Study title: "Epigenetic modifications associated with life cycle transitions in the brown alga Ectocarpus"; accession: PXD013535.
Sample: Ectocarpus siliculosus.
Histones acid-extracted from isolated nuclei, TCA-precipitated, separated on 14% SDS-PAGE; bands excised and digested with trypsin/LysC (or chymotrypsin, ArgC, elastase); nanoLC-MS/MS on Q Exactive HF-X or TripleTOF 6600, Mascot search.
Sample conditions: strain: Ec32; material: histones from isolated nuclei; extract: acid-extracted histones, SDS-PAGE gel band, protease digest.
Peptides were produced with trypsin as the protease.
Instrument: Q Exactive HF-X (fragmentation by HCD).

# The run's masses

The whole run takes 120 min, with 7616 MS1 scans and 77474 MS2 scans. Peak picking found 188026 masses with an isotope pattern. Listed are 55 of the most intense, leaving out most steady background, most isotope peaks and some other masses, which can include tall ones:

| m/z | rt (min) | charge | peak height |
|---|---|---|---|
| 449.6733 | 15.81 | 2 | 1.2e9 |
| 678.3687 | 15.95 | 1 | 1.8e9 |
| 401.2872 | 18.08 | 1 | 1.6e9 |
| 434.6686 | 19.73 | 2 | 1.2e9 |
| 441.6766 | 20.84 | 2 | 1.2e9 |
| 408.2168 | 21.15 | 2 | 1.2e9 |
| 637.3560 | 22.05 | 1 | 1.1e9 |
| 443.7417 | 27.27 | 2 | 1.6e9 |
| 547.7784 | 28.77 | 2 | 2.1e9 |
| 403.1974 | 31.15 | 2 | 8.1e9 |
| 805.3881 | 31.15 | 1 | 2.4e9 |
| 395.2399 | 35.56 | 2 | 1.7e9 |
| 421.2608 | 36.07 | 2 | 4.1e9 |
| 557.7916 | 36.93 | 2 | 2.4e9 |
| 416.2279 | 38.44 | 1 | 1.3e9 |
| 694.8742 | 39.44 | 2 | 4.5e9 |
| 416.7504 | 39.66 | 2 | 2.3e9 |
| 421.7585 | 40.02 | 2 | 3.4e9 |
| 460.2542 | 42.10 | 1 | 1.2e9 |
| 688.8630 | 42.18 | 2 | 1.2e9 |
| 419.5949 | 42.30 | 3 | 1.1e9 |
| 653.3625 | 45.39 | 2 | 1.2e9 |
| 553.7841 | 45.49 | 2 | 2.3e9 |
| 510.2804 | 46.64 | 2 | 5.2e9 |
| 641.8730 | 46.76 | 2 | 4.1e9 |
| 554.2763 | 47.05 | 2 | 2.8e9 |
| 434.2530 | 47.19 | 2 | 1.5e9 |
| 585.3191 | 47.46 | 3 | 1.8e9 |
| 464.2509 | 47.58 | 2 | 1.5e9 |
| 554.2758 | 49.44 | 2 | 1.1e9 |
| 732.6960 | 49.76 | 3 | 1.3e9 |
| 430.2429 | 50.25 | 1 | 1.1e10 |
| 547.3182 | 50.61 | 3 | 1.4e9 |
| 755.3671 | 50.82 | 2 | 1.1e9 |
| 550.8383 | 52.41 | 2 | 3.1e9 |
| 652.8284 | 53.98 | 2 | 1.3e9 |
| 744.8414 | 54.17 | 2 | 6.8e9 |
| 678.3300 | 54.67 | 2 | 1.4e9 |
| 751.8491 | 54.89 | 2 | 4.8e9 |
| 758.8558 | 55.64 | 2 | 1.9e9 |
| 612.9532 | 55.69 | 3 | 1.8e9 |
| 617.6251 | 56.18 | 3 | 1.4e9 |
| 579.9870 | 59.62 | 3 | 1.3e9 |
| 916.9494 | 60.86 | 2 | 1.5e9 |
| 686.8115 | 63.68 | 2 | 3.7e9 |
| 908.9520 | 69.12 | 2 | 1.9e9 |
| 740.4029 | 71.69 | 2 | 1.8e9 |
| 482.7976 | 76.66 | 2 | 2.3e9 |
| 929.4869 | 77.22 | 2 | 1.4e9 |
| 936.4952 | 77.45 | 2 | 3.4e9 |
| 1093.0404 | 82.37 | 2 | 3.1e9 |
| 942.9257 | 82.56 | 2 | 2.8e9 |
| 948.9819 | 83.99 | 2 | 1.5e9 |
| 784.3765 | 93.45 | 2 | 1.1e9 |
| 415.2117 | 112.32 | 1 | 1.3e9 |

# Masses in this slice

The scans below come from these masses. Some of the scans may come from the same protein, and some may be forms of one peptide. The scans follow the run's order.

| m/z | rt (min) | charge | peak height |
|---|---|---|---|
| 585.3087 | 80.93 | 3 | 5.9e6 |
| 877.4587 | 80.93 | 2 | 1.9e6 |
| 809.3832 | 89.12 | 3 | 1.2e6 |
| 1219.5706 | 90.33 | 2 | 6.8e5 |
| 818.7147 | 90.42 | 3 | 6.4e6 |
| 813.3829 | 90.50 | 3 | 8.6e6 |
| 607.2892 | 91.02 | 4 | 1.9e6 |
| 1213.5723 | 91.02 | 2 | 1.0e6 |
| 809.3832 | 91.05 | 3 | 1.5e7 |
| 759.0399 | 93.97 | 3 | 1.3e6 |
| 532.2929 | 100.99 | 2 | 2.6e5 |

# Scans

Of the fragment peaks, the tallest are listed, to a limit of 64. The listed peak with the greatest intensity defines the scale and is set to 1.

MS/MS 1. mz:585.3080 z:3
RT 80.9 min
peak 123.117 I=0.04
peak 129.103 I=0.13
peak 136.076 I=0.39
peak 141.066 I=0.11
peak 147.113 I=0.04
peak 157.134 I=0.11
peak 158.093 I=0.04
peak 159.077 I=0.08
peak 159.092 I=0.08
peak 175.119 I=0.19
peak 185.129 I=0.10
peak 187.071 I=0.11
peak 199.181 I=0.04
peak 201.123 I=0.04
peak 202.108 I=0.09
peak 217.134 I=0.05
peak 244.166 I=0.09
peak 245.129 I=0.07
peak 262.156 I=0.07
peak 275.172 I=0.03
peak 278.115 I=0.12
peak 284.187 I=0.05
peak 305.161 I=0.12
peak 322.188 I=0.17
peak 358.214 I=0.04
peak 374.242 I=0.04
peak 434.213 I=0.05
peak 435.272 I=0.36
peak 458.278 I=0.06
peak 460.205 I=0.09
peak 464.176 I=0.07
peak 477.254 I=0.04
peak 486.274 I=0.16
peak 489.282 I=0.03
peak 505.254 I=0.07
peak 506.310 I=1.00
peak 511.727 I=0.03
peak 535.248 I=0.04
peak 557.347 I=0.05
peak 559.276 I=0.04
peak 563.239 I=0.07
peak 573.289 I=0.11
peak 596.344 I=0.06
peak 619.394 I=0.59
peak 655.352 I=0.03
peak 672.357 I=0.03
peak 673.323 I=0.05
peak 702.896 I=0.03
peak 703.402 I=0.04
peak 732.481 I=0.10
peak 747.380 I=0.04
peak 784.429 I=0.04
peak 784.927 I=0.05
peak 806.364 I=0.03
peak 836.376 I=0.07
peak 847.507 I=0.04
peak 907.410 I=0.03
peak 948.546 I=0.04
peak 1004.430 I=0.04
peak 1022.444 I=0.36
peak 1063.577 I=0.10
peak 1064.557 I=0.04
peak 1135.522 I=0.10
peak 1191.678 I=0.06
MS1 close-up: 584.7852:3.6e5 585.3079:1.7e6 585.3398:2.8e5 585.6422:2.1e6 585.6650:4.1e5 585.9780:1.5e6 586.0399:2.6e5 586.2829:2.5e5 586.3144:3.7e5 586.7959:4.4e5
Assignments:
- 506.31: y4
- 619.39: y5
- 136.08: imm(Y)
- 435.27: y3
- 1022.44: b9
- 175.12: y1
- 322.19: y2
- 278.12: int YN
- 305.16: y2-17
- 187.07: b2
- 157.13: int LA-28
- 1135.52: b10
- 732.48: y6
- 185.13: int LA
- 1063.58: y9
- 460.21: int KDTD
- 159.08: a2
- 563.24: b5
- 464.18: b4
- 1191.68: y10
- 596.34: y10^2+
- 784.93: y13^2+ iso1
- 673.32: b6-18
- 784.43: y13^2+
- 847.51: y7
- 703.40: y12^2+ iso1
- 535.25: a5
- 1004.43: b9-18
- 948.55: y8
- 158.09: y1-17
- 511.73: b9^2+
- 806.36: b7
- 702.90: y12^2+
- 907.41: b8
- 489.28: y4-17
Peptide matches:
- ADYNVKDTDILALFR (prob. 99%)
From: Ribulose bisphosphate carboxylase large chain (rbcL, D1J7D6)

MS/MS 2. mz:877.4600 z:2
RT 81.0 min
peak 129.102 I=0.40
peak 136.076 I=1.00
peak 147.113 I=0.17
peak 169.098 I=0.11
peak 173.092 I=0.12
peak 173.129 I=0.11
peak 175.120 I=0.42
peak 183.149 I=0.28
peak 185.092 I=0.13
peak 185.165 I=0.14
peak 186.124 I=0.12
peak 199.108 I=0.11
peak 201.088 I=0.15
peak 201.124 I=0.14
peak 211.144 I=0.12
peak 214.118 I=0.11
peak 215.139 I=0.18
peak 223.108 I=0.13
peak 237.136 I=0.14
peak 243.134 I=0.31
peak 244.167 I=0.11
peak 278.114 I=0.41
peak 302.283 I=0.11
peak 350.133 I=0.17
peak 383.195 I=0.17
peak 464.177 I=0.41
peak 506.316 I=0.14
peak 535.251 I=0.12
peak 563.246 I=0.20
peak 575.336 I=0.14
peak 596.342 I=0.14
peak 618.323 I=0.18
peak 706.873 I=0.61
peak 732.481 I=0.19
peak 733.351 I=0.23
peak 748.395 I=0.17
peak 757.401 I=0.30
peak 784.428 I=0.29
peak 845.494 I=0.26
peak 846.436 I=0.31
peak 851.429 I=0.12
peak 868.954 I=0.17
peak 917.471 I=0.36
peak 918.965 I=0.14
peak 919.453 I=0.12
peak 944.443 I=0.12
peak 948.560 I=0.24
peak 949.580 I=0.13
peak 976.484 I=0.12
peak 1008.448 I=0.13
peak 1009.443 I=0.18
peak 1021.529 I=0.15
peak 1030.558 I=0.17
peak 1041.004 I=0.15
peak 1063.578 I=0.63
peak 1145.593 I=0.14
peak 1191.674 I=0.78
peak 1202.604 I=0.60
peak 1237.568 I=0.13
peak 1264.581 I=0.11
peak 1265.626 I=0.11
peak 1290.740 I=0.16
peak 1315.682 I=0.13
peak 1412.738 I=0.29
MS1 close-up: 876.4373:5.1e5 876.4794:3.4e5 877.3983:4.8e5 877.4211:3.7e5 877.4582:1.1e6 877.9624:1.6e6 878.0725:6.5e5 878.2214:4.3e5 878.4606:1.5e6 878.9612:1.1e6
Same neutral mass as scan 1, in a different charge state and at about the same time. Shared peaks include that scan's y1, y4, y6, y8, y9, y10, y10^2+ and y13^2+.
Assignments:
- 136.08: imm(Y)
- 1191.67: y10
- 1063.58: y9
- 175.12: y1
- 464.18: b4
- 784.43: y13^2+
- 948.56: y8
- 563.25: b5
- 732.48: y6
- 868.95: precursor-17^2+
- 350.13: b3
- 1290.74: y11
- 596.34: y10^2+
- 506.32: y4
- 535.25: a5
Peptide matches:
- ADYNVKDTDILALFR (prob. 99%)
From: Ribulose bisphosphate carboxylase large chain (rbcL, D1J7D6)

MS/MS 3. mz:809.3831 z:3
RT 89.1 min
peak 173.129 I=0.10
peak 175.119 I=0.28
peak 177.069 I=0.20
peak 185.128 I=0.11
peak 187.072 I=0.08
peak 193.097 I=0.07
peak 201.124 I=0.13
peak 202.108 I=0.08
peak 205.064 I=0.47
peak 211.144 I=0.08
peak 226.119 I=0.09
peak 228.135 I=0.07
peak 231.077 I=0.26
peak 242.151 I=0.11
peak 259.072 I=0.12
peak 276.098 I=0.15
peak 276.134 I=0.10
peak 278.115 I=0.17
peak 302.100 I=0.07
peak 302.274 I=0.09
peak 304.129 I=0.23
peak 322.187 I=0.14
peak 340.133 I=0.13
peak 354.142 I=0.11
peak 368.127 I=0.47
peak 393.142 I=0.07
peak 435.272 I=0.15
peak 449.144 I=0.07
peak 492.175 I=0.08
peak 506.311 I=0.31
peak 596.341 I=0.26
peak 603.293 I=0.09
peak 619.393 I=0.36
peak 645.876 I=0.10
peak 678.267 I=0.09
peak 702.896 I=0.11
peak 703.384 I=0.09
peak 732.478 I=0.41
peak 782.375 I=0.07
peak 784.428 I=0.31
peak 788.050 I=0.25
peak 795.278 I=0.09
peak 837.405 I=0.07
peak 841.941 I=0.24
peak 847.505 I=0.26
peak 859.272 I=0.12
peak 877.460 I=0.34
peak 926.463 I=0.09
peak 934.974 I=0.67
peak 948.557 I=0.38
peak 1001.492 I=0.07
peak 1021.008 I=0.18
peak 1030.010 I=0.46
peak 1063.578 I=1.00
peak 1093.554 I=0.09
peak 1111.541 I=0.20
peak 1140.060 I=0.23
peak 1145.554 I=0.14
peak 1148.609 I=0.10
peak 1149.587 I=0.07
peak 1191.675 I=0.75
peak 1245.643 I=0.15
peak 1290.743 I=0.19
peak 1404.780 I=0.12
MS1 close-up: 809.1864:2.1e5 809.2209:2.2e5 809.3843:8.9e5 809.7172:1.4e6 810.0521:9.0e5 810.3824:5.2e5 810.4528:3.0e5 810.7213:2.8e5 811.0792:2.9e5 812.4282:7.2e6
Relative to scan 2, this peptide measures about 672.22 Da heavier. The peaks in common include scan 2's y4, y6, y8, y9, y10, y10^2+, y11 and y13^2+.
Assignments:
- 1063.58: y9
- 1191.68: y10
- 934.97: y16^2+
- 368.13: b3
- 205.06: b2
- 1030.01: y17^2+
- 732.48: y6
- 948.56: y8
- 619.39: y5
- 877.46: y15^2+
- 784.43: y13^2+
- 506.31: y4
- 175.12: y1
- 596.34: y10^2+
- 847.51: y7
- 788.05: precursor-64^3+
- 841.94: y14^2+
- 304.13: b3-64
- 1140.06: y19^2+
- 1111.54: y18^2+
- 177.07: a2
- 1290.74: y11
- 1021.01: y17-18^2+
- 278.12: int YN
- 435.27: y3
- 322.19: y2
- 340.13: a3
- 1404.78: y12
- 354.14: int YW[Trp->Kynurenin]
- 702.90: y12^2+
- 185.13: int LA
- 645.88: y11^2+
- 926.46: y16-17^2+
- 187.07: int DA
- 492.18: int W[Trp->Kynurenin]DAD
- 302.10: int DAD
- 393.14: int DYN
Peptide matches:
- M[Oxidation]GYW[Trp->Kynurenin]DADYNVKDTDILALFR (prob. 90%)
From: Ribulose bisphosphate carboxylase large chain (rbcL, D1J7D6)

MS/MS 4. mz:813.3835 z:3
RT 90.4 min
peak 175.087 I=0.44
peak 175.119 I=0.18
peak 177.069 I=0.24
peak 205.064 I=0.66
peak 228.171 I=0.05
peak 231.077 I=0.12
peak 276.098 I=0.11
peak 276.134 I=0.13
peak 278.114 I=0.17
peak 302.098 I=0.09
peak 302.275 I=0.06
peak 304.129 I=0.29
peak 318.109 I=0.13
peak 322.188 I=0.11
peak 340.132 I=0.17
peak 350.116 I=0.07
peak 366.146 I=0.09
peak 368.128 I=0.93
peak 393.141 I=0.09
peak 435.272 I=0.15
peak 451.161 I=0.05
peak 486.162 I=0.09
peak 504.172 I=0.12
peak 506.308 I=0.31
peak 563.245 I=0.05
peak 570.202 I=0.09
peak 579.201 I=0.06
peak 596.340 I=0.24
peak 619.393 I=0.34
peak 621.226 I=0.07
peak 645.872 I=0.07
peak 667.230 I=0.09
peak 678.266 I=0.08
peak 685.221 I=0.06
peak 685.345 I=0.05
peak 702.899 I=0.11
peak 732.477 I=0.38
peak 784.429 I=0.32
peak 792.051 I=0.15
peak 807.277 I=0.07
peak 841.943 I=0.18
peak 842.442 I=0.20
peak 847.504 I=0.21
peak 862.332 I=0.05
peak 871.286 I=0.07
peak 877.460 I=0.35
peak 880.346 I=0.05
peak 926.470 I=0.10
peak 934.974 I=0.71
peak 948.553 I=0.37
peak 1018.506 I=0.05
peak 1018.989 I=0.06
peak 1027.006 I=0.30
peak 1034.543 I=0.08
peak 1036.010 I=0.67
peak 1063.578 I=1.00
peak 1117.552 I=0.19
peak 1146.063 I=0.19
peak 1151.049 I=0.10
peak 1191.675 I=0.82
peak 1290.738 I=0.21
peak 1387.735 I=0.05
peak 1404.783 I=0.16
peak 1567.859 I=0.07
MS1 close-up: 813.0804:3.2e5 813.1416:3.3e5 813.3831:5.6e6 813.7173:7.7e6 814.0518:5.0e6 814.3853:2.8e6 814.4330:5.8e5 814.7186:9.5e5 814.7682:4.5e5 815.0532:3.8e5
Relative to scan 3, the neutral mass is about 12.00 Da heavier. Recurring here: scan 3's y11, y11^2+, y12, y12^2+, y13^2+, y14^2+, y15^2+ and y16^2+. Moved by the same mass, divided by the ion's charge: scan 3's y17^2+ to 1036.01, y18^2+ to 1117.55, y19^2+ to 1146.06.
Assignments:
- 1063.58: y9
- 368.13: b3
- 1191.68: y10
- 934.97: y16^2+
- 1036.01: y17^2+
- 205.06: b2
- 732.48: y6
- 948.55: y8
- 877.46: y15^2+
- 619.39: y5
- 784.43: y13^2+
- 506.31: y4
- 1027.01: y17-18^2+
- 304.13: b3-64
- 596.34: y10^2+
- 177.07: a2
- 847.50: y7
- 1290.74: y11
- 842.44: y14^2+ iso1
- 1117.55: y18^2+
- 1146.06: y19^2+
- 175.12: y1
- 841.94: y14^2+
- 340.13: a3
- 278.11: int YN
- 1404.78: y12
- 435.27: y3
- 792.05: precursor-64^3+
- 318.11: int W[Oxidation]D
- 504.17: int W[Oxidation]DAD
- 702.90: y12^2+
- 322.19: y2
- 302.10: int DAD
- 366.15: int YW[Oxidation]
- 393.14: int DYN
- 570.20: b4
- 1567.86: y13
- 350.12: b3-18
- 645.87: y11^2+
- 871.29: b7
- 228.17: int VK
Peptide matches:
- M[Oxidation]GYW[Oxidation]DADYNVKDTDILALFR (prob. 90%)
From: Ribulose bisphosphate carboxylase large chain (rbcL, D1J7D6)

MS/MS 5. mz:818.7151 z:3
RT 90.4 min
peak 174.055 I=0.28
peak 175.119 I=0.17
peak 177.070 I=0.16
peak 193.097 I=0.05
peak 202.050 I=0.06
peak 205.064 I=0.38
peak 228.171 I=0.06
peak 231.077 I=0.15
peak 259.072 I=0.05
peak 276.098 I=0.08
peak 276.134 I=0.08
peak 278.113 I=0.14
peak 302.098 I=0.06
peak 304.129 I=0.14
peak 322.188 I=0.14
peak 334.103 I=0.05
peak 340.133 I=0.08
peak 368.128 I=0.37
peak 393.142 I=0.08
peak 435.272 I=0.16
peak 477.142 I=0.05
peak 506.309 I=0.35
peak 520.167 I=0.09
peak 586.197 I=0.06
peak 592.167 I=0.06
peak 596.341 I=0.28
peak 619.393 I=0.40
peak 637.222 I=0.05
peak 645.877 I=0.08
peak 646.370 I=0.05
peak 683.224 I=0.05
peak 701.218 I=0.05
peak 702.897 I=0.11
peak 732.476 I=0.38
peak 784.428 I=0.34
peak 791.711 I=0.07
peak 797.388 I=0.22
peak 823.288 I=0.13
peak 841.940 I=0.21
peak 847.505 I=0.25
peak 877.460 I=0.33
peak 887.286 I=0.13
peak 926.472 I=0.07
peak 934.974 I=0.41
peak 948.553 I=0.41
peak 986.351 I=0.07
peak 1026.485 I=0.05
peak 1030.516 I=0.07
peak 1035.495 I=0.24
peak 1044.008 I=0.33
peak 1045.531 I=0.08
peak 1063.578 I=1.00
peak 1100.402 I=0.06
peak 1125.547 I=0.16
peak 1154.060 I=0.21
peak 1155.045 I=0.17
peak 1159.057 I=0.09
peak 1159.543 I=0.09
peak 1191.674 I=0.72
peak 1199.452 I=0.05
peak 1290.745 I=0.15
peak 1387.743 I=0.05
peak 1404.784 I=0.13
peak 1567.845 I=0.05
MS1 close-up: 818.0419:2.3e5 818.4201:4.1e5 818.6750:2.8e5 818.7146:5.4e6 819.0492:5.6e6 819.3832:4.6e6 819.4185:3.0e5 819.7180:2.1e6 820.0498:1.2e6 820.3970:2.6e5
Against scan 4, this peptide measures about 15.99 Da heavier. The peaks in common include that scan's y11^2+, y12, y12^2+, y13, y13^2+, y14^2+, y15^2+ and y16^2+. Shifted by that mass, divided by the ion's charge: scan 4's b4 to 586.20, b7 to 887.29, y17^2+ to 1044.01, y18^2+ to 1125.55, y19^2+ to 1154.06.
Assignments:
- 1063.58: y9
- 1191.67: y10
- 934.97: y16^2+
- 948.55: y8
- 619.39: y5
- 205.06: b2
- 732.48: y6
- 368.13: b3
- 506.31: y4
- 784.43: y13^2+
- 1044.01: y17^2+
- 877.46: y15^2+
- 596.34: y10^2+
- 847.51: y7
- 1035.50: y17-17^2+
- 1154.06: y19^2+
- 841.94: y14^2+
- 175.12: y1
- 177.07: a2
- 1125.55: y18^2+
- 435.27: y3
- 1290.75: y11
- 322.19: y2
- 278.11: int YN
- 304.13: b3-64
- 1404.78: y12
- 887.29: b7
- 823.29: b7-64
- 702.90: y12^2+
- 520.17: int W[Dioxidation]DAD
- 393.14: int DYN
- 340.13: a3
- 645.88: y11^2+
- 986.35: b8-64
- 586.20: b4
- 1100.40: b9-64
- 228.17: int VK
- 302.10: int DAD
- 334.10: int W[Dioxidation]D
- 1567.85: y13
- 637.22: b5-64
- 701.22: b5
Peptide matches:
- M[Oxidation]GYW[Dioxidation]DADYNVKDTDILALFR (prob. 90%)
From: Ribulose bisphosphate carboxylase large chain (rbcL, D1J7D6)

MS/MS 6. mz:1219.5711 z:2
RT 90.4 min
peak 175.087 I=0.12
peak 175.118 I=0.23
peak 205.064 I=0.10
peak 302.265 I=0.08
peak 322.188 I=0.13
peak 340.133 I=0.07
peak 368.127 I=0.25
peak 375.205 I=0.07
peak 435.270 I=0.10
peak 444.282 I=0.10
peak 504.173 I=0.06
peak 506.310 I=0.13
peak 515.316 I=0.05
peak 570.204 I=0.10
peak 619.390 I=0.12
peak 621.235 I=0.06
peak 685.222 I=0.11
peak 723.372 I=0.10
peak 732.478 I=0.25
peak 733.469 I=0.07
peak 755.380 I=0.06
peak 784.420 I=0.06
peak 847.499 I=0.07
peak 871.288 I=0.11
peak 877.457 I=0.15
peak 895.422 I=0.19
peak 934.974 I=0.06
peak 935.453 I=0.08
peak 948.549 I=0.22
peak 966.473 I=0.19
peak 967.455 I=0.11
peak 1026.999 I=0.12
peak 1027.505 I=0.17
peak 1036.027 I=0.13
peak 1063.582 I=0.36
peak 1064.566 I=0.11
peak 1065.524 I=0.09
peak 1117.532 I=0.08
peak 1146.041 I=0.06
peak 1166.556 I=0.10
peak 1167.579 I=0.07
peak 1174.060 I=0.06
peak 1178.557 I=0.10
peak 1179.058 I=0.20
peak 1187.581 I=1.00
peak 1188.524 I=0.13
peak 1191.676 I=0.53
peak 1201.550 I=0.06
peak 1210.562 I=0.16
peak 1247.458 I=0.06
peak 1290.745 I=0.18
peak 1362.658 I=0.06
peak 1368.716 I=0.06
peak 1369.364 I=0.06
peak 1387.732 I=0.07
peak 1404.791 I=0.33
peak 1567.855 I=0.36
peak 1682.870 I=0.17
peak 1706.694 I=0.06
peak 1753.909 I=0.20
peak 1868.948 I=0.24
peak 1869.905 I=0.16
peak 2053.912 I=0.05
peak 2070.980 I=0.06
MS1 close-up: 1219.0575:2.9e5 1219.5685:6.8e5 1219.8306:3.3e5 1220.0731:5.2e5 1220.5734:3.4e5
Same neutral mass as scan 4, in a different charge state and at about the same time. Recurring here: scan 4's y12, y13, y13^2+, y15^2+, y16^2+, y17^2+, y18^2+ and y19^2+.
Assignments:
- 1191.68: y10
- 1063.58: y9
- 1567.86: y13
- 1404.79: y12
- 732.48: y6
- 368.13: b3
- 1868.95: y16
- 175.12: y1
- 948.55: y8
- 1753.91: y15
- 1290.75: y11
- 1682.87: y14
- 1027.51: y17-17^2+
- 1210.56: precursor-18^2+
- 877.46: y15^2+
- 322.19: y2
- 1036.03: y17^2+
- 506.31: y4
- 619.39: y5
- 1027.00: y17-18^2+
- 685.22: b5
- 871.29: b7
- 435.27: y3
- 570.20: b4
- 205.06: b2
- 1117.53: y18^2+
- 1387.73: y12-17
- 847.50: y7
- 340.13: a3
- 784.42: y13^2+
- 1247.46: b10
- 1146.04: y19^2+
- 2070.98: y17
- 1706.69: b14
- 504.17: int W[Oxidation]DAD
- 934.97: y16^2+
Peptide matches:
- M[Oxidation]GYW[Oxidation]DADYNVKDTDILALFR (prob. 90%)
From: Ribulose bisphosphate carboxylase large chain (rbcL, D1J7D6)

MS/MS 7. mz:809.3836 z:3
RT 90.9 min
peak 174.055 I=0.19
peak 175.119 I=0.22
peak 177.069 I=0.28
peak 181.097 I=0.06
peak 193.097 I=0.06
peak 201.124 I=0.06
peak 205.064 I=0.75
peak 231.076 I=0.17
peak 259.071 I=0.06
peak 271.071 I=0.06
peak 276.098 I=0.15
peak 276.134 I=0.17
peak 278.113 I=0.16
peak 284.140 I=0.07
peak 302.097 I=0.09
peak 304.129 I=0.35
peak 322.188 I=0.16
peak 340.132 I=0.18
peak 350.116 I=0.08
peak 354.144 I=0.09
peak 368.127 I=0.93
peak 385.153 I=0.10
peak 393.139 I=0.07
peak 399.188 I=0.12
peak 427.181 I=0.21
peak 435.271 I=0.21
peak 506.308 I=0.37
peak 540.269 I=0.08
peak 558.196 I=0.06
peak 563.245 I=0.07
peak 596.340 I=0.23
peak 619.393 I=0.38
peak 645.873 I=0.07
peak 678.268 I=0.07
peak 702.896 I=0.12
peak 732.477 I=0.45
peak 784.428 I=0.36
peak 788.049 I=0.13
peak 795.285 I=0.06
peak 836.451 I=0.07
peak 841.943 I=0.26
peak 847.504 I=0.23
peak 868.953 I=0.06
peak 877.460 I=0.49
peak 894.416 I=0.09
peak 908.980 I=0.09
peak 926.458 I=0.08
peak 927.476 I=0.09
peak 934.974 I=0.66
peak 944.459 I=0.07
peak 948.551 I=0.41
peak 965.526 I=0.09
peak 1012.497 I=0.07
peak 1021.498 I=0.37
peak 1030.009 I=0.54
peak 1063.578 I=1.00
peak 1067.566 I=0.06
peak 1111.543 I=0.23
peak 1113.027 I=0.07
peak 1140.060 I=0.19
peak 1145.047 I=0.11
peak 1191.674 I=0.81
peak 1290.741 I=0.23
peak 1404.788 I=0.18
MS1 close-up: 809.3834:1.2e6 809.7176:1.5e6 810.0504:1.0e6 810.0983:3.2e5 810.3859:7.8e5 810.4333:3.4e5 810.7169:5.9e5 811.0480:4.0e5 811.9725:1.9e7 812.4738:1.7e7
The same precursor as scan 3, but 2 min later. Shared peaks include scan 3's y12^2+, y13^2+, y14^2+, y15^2+, y16^2+, y17^2+, y18^2+ and y19^2+.
Assignments:
- 1063.58: y9
- 368.13: b3
- 1191.67: y10
- 205.06: b2
- 934.97: y16^2+
- 1030.01: y17^2+
- 877.46: y15^2+
- 732.48: y6
- 948.55: y8
- 619.39: y5
- 506.31: y4
- 1021.50: y17-17^2+
- 784.43: y13^2+
- 304.13: b3-64
- 177.07: a2
- 841.94: y14^2+
- 596.34: y10^2+
- 1111.54: y18^2+
- 1290.74: y11
- 847.50: y7
- 175.12: y1
- 435.27: y3
- 1140.06: y19^2+
- 340.13: a3
- 1404.79: y12
- 278.11: int YN
- 322.19: y2
- 788.05: precursor-64^3+
- 702.90: y12^2+
- 354.14: int YW[Trp->Kynurenin]
- 302.10: int DAD
- 926.46: y16-17^2+
- 350.12: b3-18
- 393.14: int DYN
- 645.87: y11^2+
- 558.20: b4
- 868.95: y15-17^2+
Peptide matches:
- M[Oxidation]GYW[Trp->Kynurenin]DADYNVKDTDILALFR (prob. 90%)
From: Ribulose bisphosphate carboxylase large chain (rbcL, D1J7D6)

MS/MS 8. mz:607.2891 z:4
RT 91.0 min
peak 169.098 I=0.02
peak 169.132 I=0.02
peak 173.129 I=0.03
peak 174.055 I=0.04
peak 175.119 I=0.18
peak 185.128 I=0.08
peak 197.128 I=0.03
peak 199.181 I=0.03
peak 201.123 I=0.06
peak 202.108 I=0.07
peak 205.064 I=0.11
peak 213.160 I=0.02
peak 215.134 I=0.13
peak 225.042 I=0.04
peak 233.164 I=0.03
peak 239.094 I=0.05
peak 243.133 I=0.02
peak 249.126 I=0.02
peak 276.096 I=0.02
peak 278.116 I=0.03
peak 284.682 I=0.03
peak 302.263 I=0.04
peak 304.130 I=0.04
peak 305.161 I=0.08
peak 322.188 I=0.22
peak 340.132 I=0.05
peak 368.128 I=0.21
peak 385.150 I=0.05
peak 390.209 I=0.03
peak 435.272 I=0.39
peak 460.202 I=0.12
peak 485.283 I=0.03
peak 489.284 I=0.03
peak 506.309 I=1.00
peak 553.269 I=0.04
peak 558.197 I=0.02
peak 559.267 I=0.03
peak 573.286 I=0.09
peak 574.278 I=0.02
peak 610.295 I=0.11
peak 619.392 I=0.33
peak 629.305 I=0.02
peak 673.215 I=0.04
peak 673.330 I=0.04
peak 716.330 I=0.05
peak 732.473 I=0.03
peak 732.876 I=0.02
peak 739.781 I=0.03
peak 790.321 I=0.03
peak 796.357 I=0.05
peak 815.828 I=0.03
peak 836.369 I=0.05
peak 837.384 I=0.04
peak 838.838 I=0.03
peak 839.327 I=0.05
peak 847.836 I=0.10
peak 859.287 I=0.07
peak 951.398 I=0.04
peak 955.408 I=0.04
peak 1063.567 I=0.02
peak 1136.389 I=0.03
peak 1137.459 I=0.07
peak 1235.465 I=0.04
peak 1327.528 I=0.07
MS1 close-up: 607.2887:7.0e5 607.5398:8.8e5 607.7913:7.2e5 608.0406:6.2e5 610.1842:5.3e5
The same neutral mass as scan 3, at another charge, but 2 min later. Shared peaks include scan 3's b3, y1, y2, y3, y4, y5, y6 and y9.
Assignments:
- 506.31: y4
- 435.27: y3
- 619.39: y5
- 322.19: y2
- 368.13: b3
- 175.12: y1
- 460.20: int KDTD
- 205.06: b2
- 847.84: b14^2+
- 185.13: int LA
- 305.16: y2-17
- 859.29: b7
- 340.13: a3
- 839.33: b14-17^2+
- 1235.47: b10
- 304.13: b3-64
- 1136.39: b9
- 790.32: b13^2+
- 489.28: y4-17
- 278.12: int YN
- 732.47: y6
- 838.84: b14-18^2+
- 1063.57: y9
- 558.20: b4
Peptide matches:
- M[Oxidation]GYW[Trp->Kynurenin]DADYNVKDTDILALFR (prob. 90%)
From: Ribulose bisphosphate carboxylase large chain (rbcL, D1J7D6)

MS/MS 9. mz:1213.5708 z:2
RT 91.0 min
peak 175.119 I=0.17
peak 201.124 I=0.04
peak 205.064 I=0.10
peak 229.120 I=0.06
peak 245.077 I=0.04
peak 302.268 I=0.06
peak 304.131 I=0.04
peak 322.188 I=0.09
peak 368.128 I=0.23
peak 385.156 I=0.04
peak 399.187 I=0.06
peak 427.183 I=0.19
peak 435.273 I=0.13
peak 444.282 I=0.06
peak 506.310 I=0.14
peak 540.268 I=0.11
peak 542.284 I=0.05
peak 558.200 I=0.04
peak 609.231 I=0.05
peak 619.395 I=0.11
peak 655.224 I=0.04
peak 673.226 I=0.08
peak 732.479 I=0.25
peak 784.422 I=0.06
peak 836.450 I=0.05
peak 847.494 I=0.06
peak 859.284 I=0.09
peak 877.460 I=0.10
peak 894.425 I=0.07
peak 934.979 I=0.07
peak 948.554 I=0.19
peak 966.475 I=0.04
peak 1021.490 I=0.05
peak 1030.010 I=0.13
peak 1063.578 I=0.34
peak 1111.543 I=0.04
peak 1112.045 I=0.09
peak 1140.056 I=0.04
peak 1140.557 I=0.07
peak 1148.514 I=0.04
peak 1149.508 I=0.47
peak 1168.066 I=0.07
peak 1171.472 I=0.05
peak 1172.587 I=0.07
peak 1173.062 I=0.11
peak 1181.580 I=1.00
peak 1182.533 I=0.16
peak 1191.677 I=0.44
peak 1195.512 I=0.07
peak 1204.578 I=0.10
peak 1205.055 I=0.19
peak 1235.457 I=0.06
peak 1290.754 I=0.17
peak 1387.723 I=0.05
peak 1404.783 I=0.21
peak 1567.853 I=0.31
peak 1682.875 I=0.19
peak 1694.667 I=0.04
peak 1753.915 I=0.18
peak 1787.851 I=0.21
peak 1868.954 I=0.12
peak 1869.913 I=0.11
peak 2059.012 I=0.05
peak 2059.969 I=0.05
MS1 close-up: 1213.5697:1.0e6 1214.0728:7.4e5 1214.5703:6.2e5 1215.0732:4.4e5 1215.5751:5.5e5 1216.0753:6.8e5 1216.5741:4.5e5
The same neutral mass as scan 8, in a different charge state and at about the same time. Recurring here: that scan's b10, y1, y2, y3, y4, y5, y6 and y9.
Assignments:
- 1181.58: precursor-64^2+
- 1191.68: y10
- 1063.58: y9
- 1567.85: y13
- 732.48: y6
- 368.13: b3
- 1404.78: y12
- 948.55: y8
- 1205.06: precursor-17^2+
- 1682.88: y14
- 1753.92: y15
- 175.12: y1
- 1290.75: y11
- 506.31: y4
- 1030.01: y17^2+
- 435.27: y3
- 1868.95: y16
- 619.40: y5
- 1204.58: precursor-18^2+
- 877.46: y15^2+
- 205.06: b2
- 322.19: y2
- 859.28: b7
- 1112.05: y18^2+ iso1
- 673.23: b5
- 934.98: y16^2+
- 1140.56: y19^2+ iso1
- 229.12: int DI
- 784.42: y13^2+
- 847.49: y7
- 1235.46: b10
- 1171.47: b10-64
- 2059.01: y17
- 609.23: b5-64
- 1021.49: y17-17^2+
- 304.13: b3-64
- 655.22: b5-18
- 558.20: b4
- 1111.54: y18^2+
- 201.12: int DI-28
- 1694.67: b14
- 1140.06: y19^2+
Peptide matches:
- M[Oxidation]GYW[Trp->Kynurenin]DADYNVKDTDILALFR (prob. 90%)
From: Ribulose bisphosphate carboxylase large chain (rbcL, D1J7D6)

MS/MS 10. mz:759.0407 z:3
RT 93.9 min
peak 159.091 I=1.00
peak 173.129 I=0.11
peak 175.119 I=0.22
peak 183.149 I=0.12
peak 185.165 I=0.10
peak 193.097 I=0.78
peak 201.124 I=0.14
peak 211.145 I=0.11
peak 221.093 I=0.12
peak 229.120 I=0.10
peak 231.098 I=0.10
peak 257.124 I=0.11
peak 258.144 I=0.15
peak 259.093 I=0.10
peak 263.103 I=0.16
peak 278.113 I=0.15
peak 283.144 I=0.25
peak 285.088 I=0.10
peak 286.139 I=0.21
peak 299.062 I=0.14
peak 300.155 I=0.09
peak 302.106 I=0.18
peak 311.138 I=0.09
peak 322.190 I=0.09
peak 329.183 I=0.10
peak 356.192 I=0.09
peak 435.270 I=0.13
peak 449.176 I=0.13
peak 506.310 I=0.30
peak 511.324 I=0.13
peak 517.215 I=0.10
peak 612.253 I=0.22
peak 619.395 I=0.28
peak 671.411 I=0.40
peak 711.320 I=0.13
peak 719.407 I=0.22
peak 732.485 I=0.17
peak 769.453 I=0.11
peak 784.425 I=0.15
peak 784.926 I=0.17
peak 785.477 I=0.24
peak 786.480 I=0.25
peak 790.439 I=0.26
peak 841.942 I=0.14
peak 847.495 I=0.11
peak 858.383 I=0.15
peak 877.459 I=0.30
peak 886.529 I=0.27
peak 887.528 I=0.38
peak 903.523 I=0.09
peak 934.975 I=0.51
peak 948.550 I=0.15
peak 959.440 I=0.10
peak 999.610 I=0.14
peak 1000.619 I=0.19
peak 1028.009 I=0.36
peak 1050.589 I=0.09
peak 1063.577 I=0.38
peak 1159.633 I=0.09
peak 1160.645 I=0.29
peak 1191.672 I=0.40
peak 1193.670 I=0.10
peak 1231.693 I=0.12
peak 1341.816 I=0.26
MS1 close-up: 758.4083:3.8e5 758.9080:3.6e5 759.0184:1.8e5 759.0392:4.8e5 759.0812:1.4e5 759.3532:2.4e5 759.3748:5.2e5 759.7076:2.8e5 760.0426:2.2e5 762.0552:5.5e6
Compared with scan 2, this peptide measures about 521.19 Da heavier. The peaks in common include that scan's y1, y4, y6, y8, y9, y10 and y13^2+.
Assignments:
- 159.09: imm(W)
- 193.10: a2
- 934.98: y16^2+
- 1191.67: y10
- 1063.58: y9
- 1028.01: y17^2+
- 877.46: y15^2+
- 506.31: y4
- 619.40: y5
- 175.12: y1
- 732.49: y6
- 784.93: y13^2+ iso1
- 948.55: y8
- 784.43: y13^2+
- 278.11: int YN
- 841.94: y14^2+
- 201.12: int DI-28
- 435.27: y3
- 221.09: b2
- 847.50: y7
- 229.12: int DI
- 322.19: y2
Peptide matches:
- GYWDADYNVKDTDILALFR (prob. 99%)
From: Ribulose bisphosphate carboxylase large chain (rbcL, D1J7D6)

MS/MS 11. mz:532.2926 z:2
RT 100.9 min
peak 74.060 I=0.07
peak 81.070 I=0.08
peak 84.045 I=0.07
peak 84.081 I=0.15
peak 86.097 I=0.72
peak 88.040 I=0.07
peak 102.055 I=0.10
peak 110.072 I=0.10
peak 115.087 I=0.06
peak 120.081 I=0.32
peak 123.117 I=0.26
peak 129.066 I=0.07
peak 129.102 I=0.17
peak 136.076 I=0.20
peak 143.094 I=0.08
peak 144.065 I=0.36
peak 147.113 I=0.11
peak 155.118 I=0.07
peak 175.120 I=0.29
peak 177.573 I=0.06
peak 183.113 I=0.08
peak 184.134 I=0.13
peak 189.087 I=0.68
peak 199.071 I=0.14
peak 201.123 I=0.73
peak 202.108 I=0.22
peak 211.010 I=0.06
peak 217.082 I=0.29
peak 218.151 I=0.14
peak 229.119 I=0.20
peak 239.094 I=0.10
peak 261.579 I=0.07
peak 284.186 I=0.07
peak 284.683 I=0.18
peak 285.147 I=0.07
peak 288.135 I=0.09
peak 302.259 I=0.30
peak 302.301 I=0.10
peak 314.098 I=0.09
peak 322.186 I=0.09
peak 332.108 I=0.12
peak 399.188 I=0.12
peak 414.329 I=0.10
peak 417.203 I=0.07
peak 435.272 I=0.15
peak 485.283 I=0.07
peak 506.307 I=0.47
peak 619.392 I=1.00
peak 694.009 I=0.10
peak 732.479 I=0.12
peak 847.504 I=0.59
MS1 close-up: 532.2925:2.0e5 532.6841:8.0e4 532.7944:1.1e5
Compared with scan 1, the neutral mass is about 690.33 Da lighter. Shared peaks include scan 1's y1, y2, y3, y4, y5, y6 and y7. Moved by the same mass: scan 1's b8 to 217.08 (b2 here), b9 to 332.11 (b3 here).
Assignments:
- 619.39: y5
- 201.12: int DI-28
- 86.10: imm(L/I)
- 189.09: a2
- 847.50: y7
- 506.31: y4
- 120.08: imm(F)
- 217.08: b2
- 175.12: y1
- 229.12: int DI
- 435.27: y3
- 199.07: b2-18
- 732.48: y6
- 332.11: b3
- 322.19: y2
- 314.10: b3-18
- 88.04: a1
- 74.06: imm(T)
Peptide matches:
- DTDILALFR (prob. 99%)
From: Ribulose bisphosphate carboxylase large chain (rbcL, D1J7D6)

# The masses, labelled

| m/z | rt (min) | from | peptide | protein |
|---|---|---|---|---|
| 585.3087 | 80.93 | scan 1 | ADYNVKDTDILALFR | rbcL |
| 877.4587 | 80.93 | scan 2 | ADYNVKDTDILALFR | rbcL |
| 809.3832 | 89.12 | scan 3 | M[Oxidation]GYW[Trp->Kynurenin]DADYNVKDTDILALFR | rbcL |
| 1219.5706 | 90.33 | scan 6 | M[Oxidation]GYW[Oxidation]DADYNVKDTDILALFR | rbcL |
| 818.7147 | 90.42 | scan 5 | M[Oxidation]GYW[Dioxidation]DADYNVKDTDILALFR | rbcL |
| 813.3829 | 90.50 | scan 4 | M[Oxidation]GYW[Oxidation]DADYNVKDTDILALFR | rbcL |
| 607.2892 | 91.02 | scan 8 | M[Oxidation]GYW[Trp->Kynurenin]DADYNVKDTDILALFR | rbcL |
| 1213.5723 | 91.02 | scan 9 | M[Oxidation]GYW[Trp->Kynurenin]DADYNVKDTDILALFR | rbcL |
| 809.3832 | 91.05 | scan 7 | M[Oxidation]GYW[Trp->Kynurenin]DADYNVKDTDILALFR | rbcL |
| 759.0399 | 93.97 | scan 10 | GYWDADYNVKDTDILALFR | rbcL |
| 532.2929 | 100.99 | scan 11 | DTDILALFR | rbcL |

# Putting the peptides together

- Scans 1, 2, 3, 4, 5, 6, 7, 8, 9, 10 and 11: 4 peptides of Ribulose bisphosphate carboxylase large chain (rbcL, D1J7D6). These scans cover residues 26-45 of its 488 residues.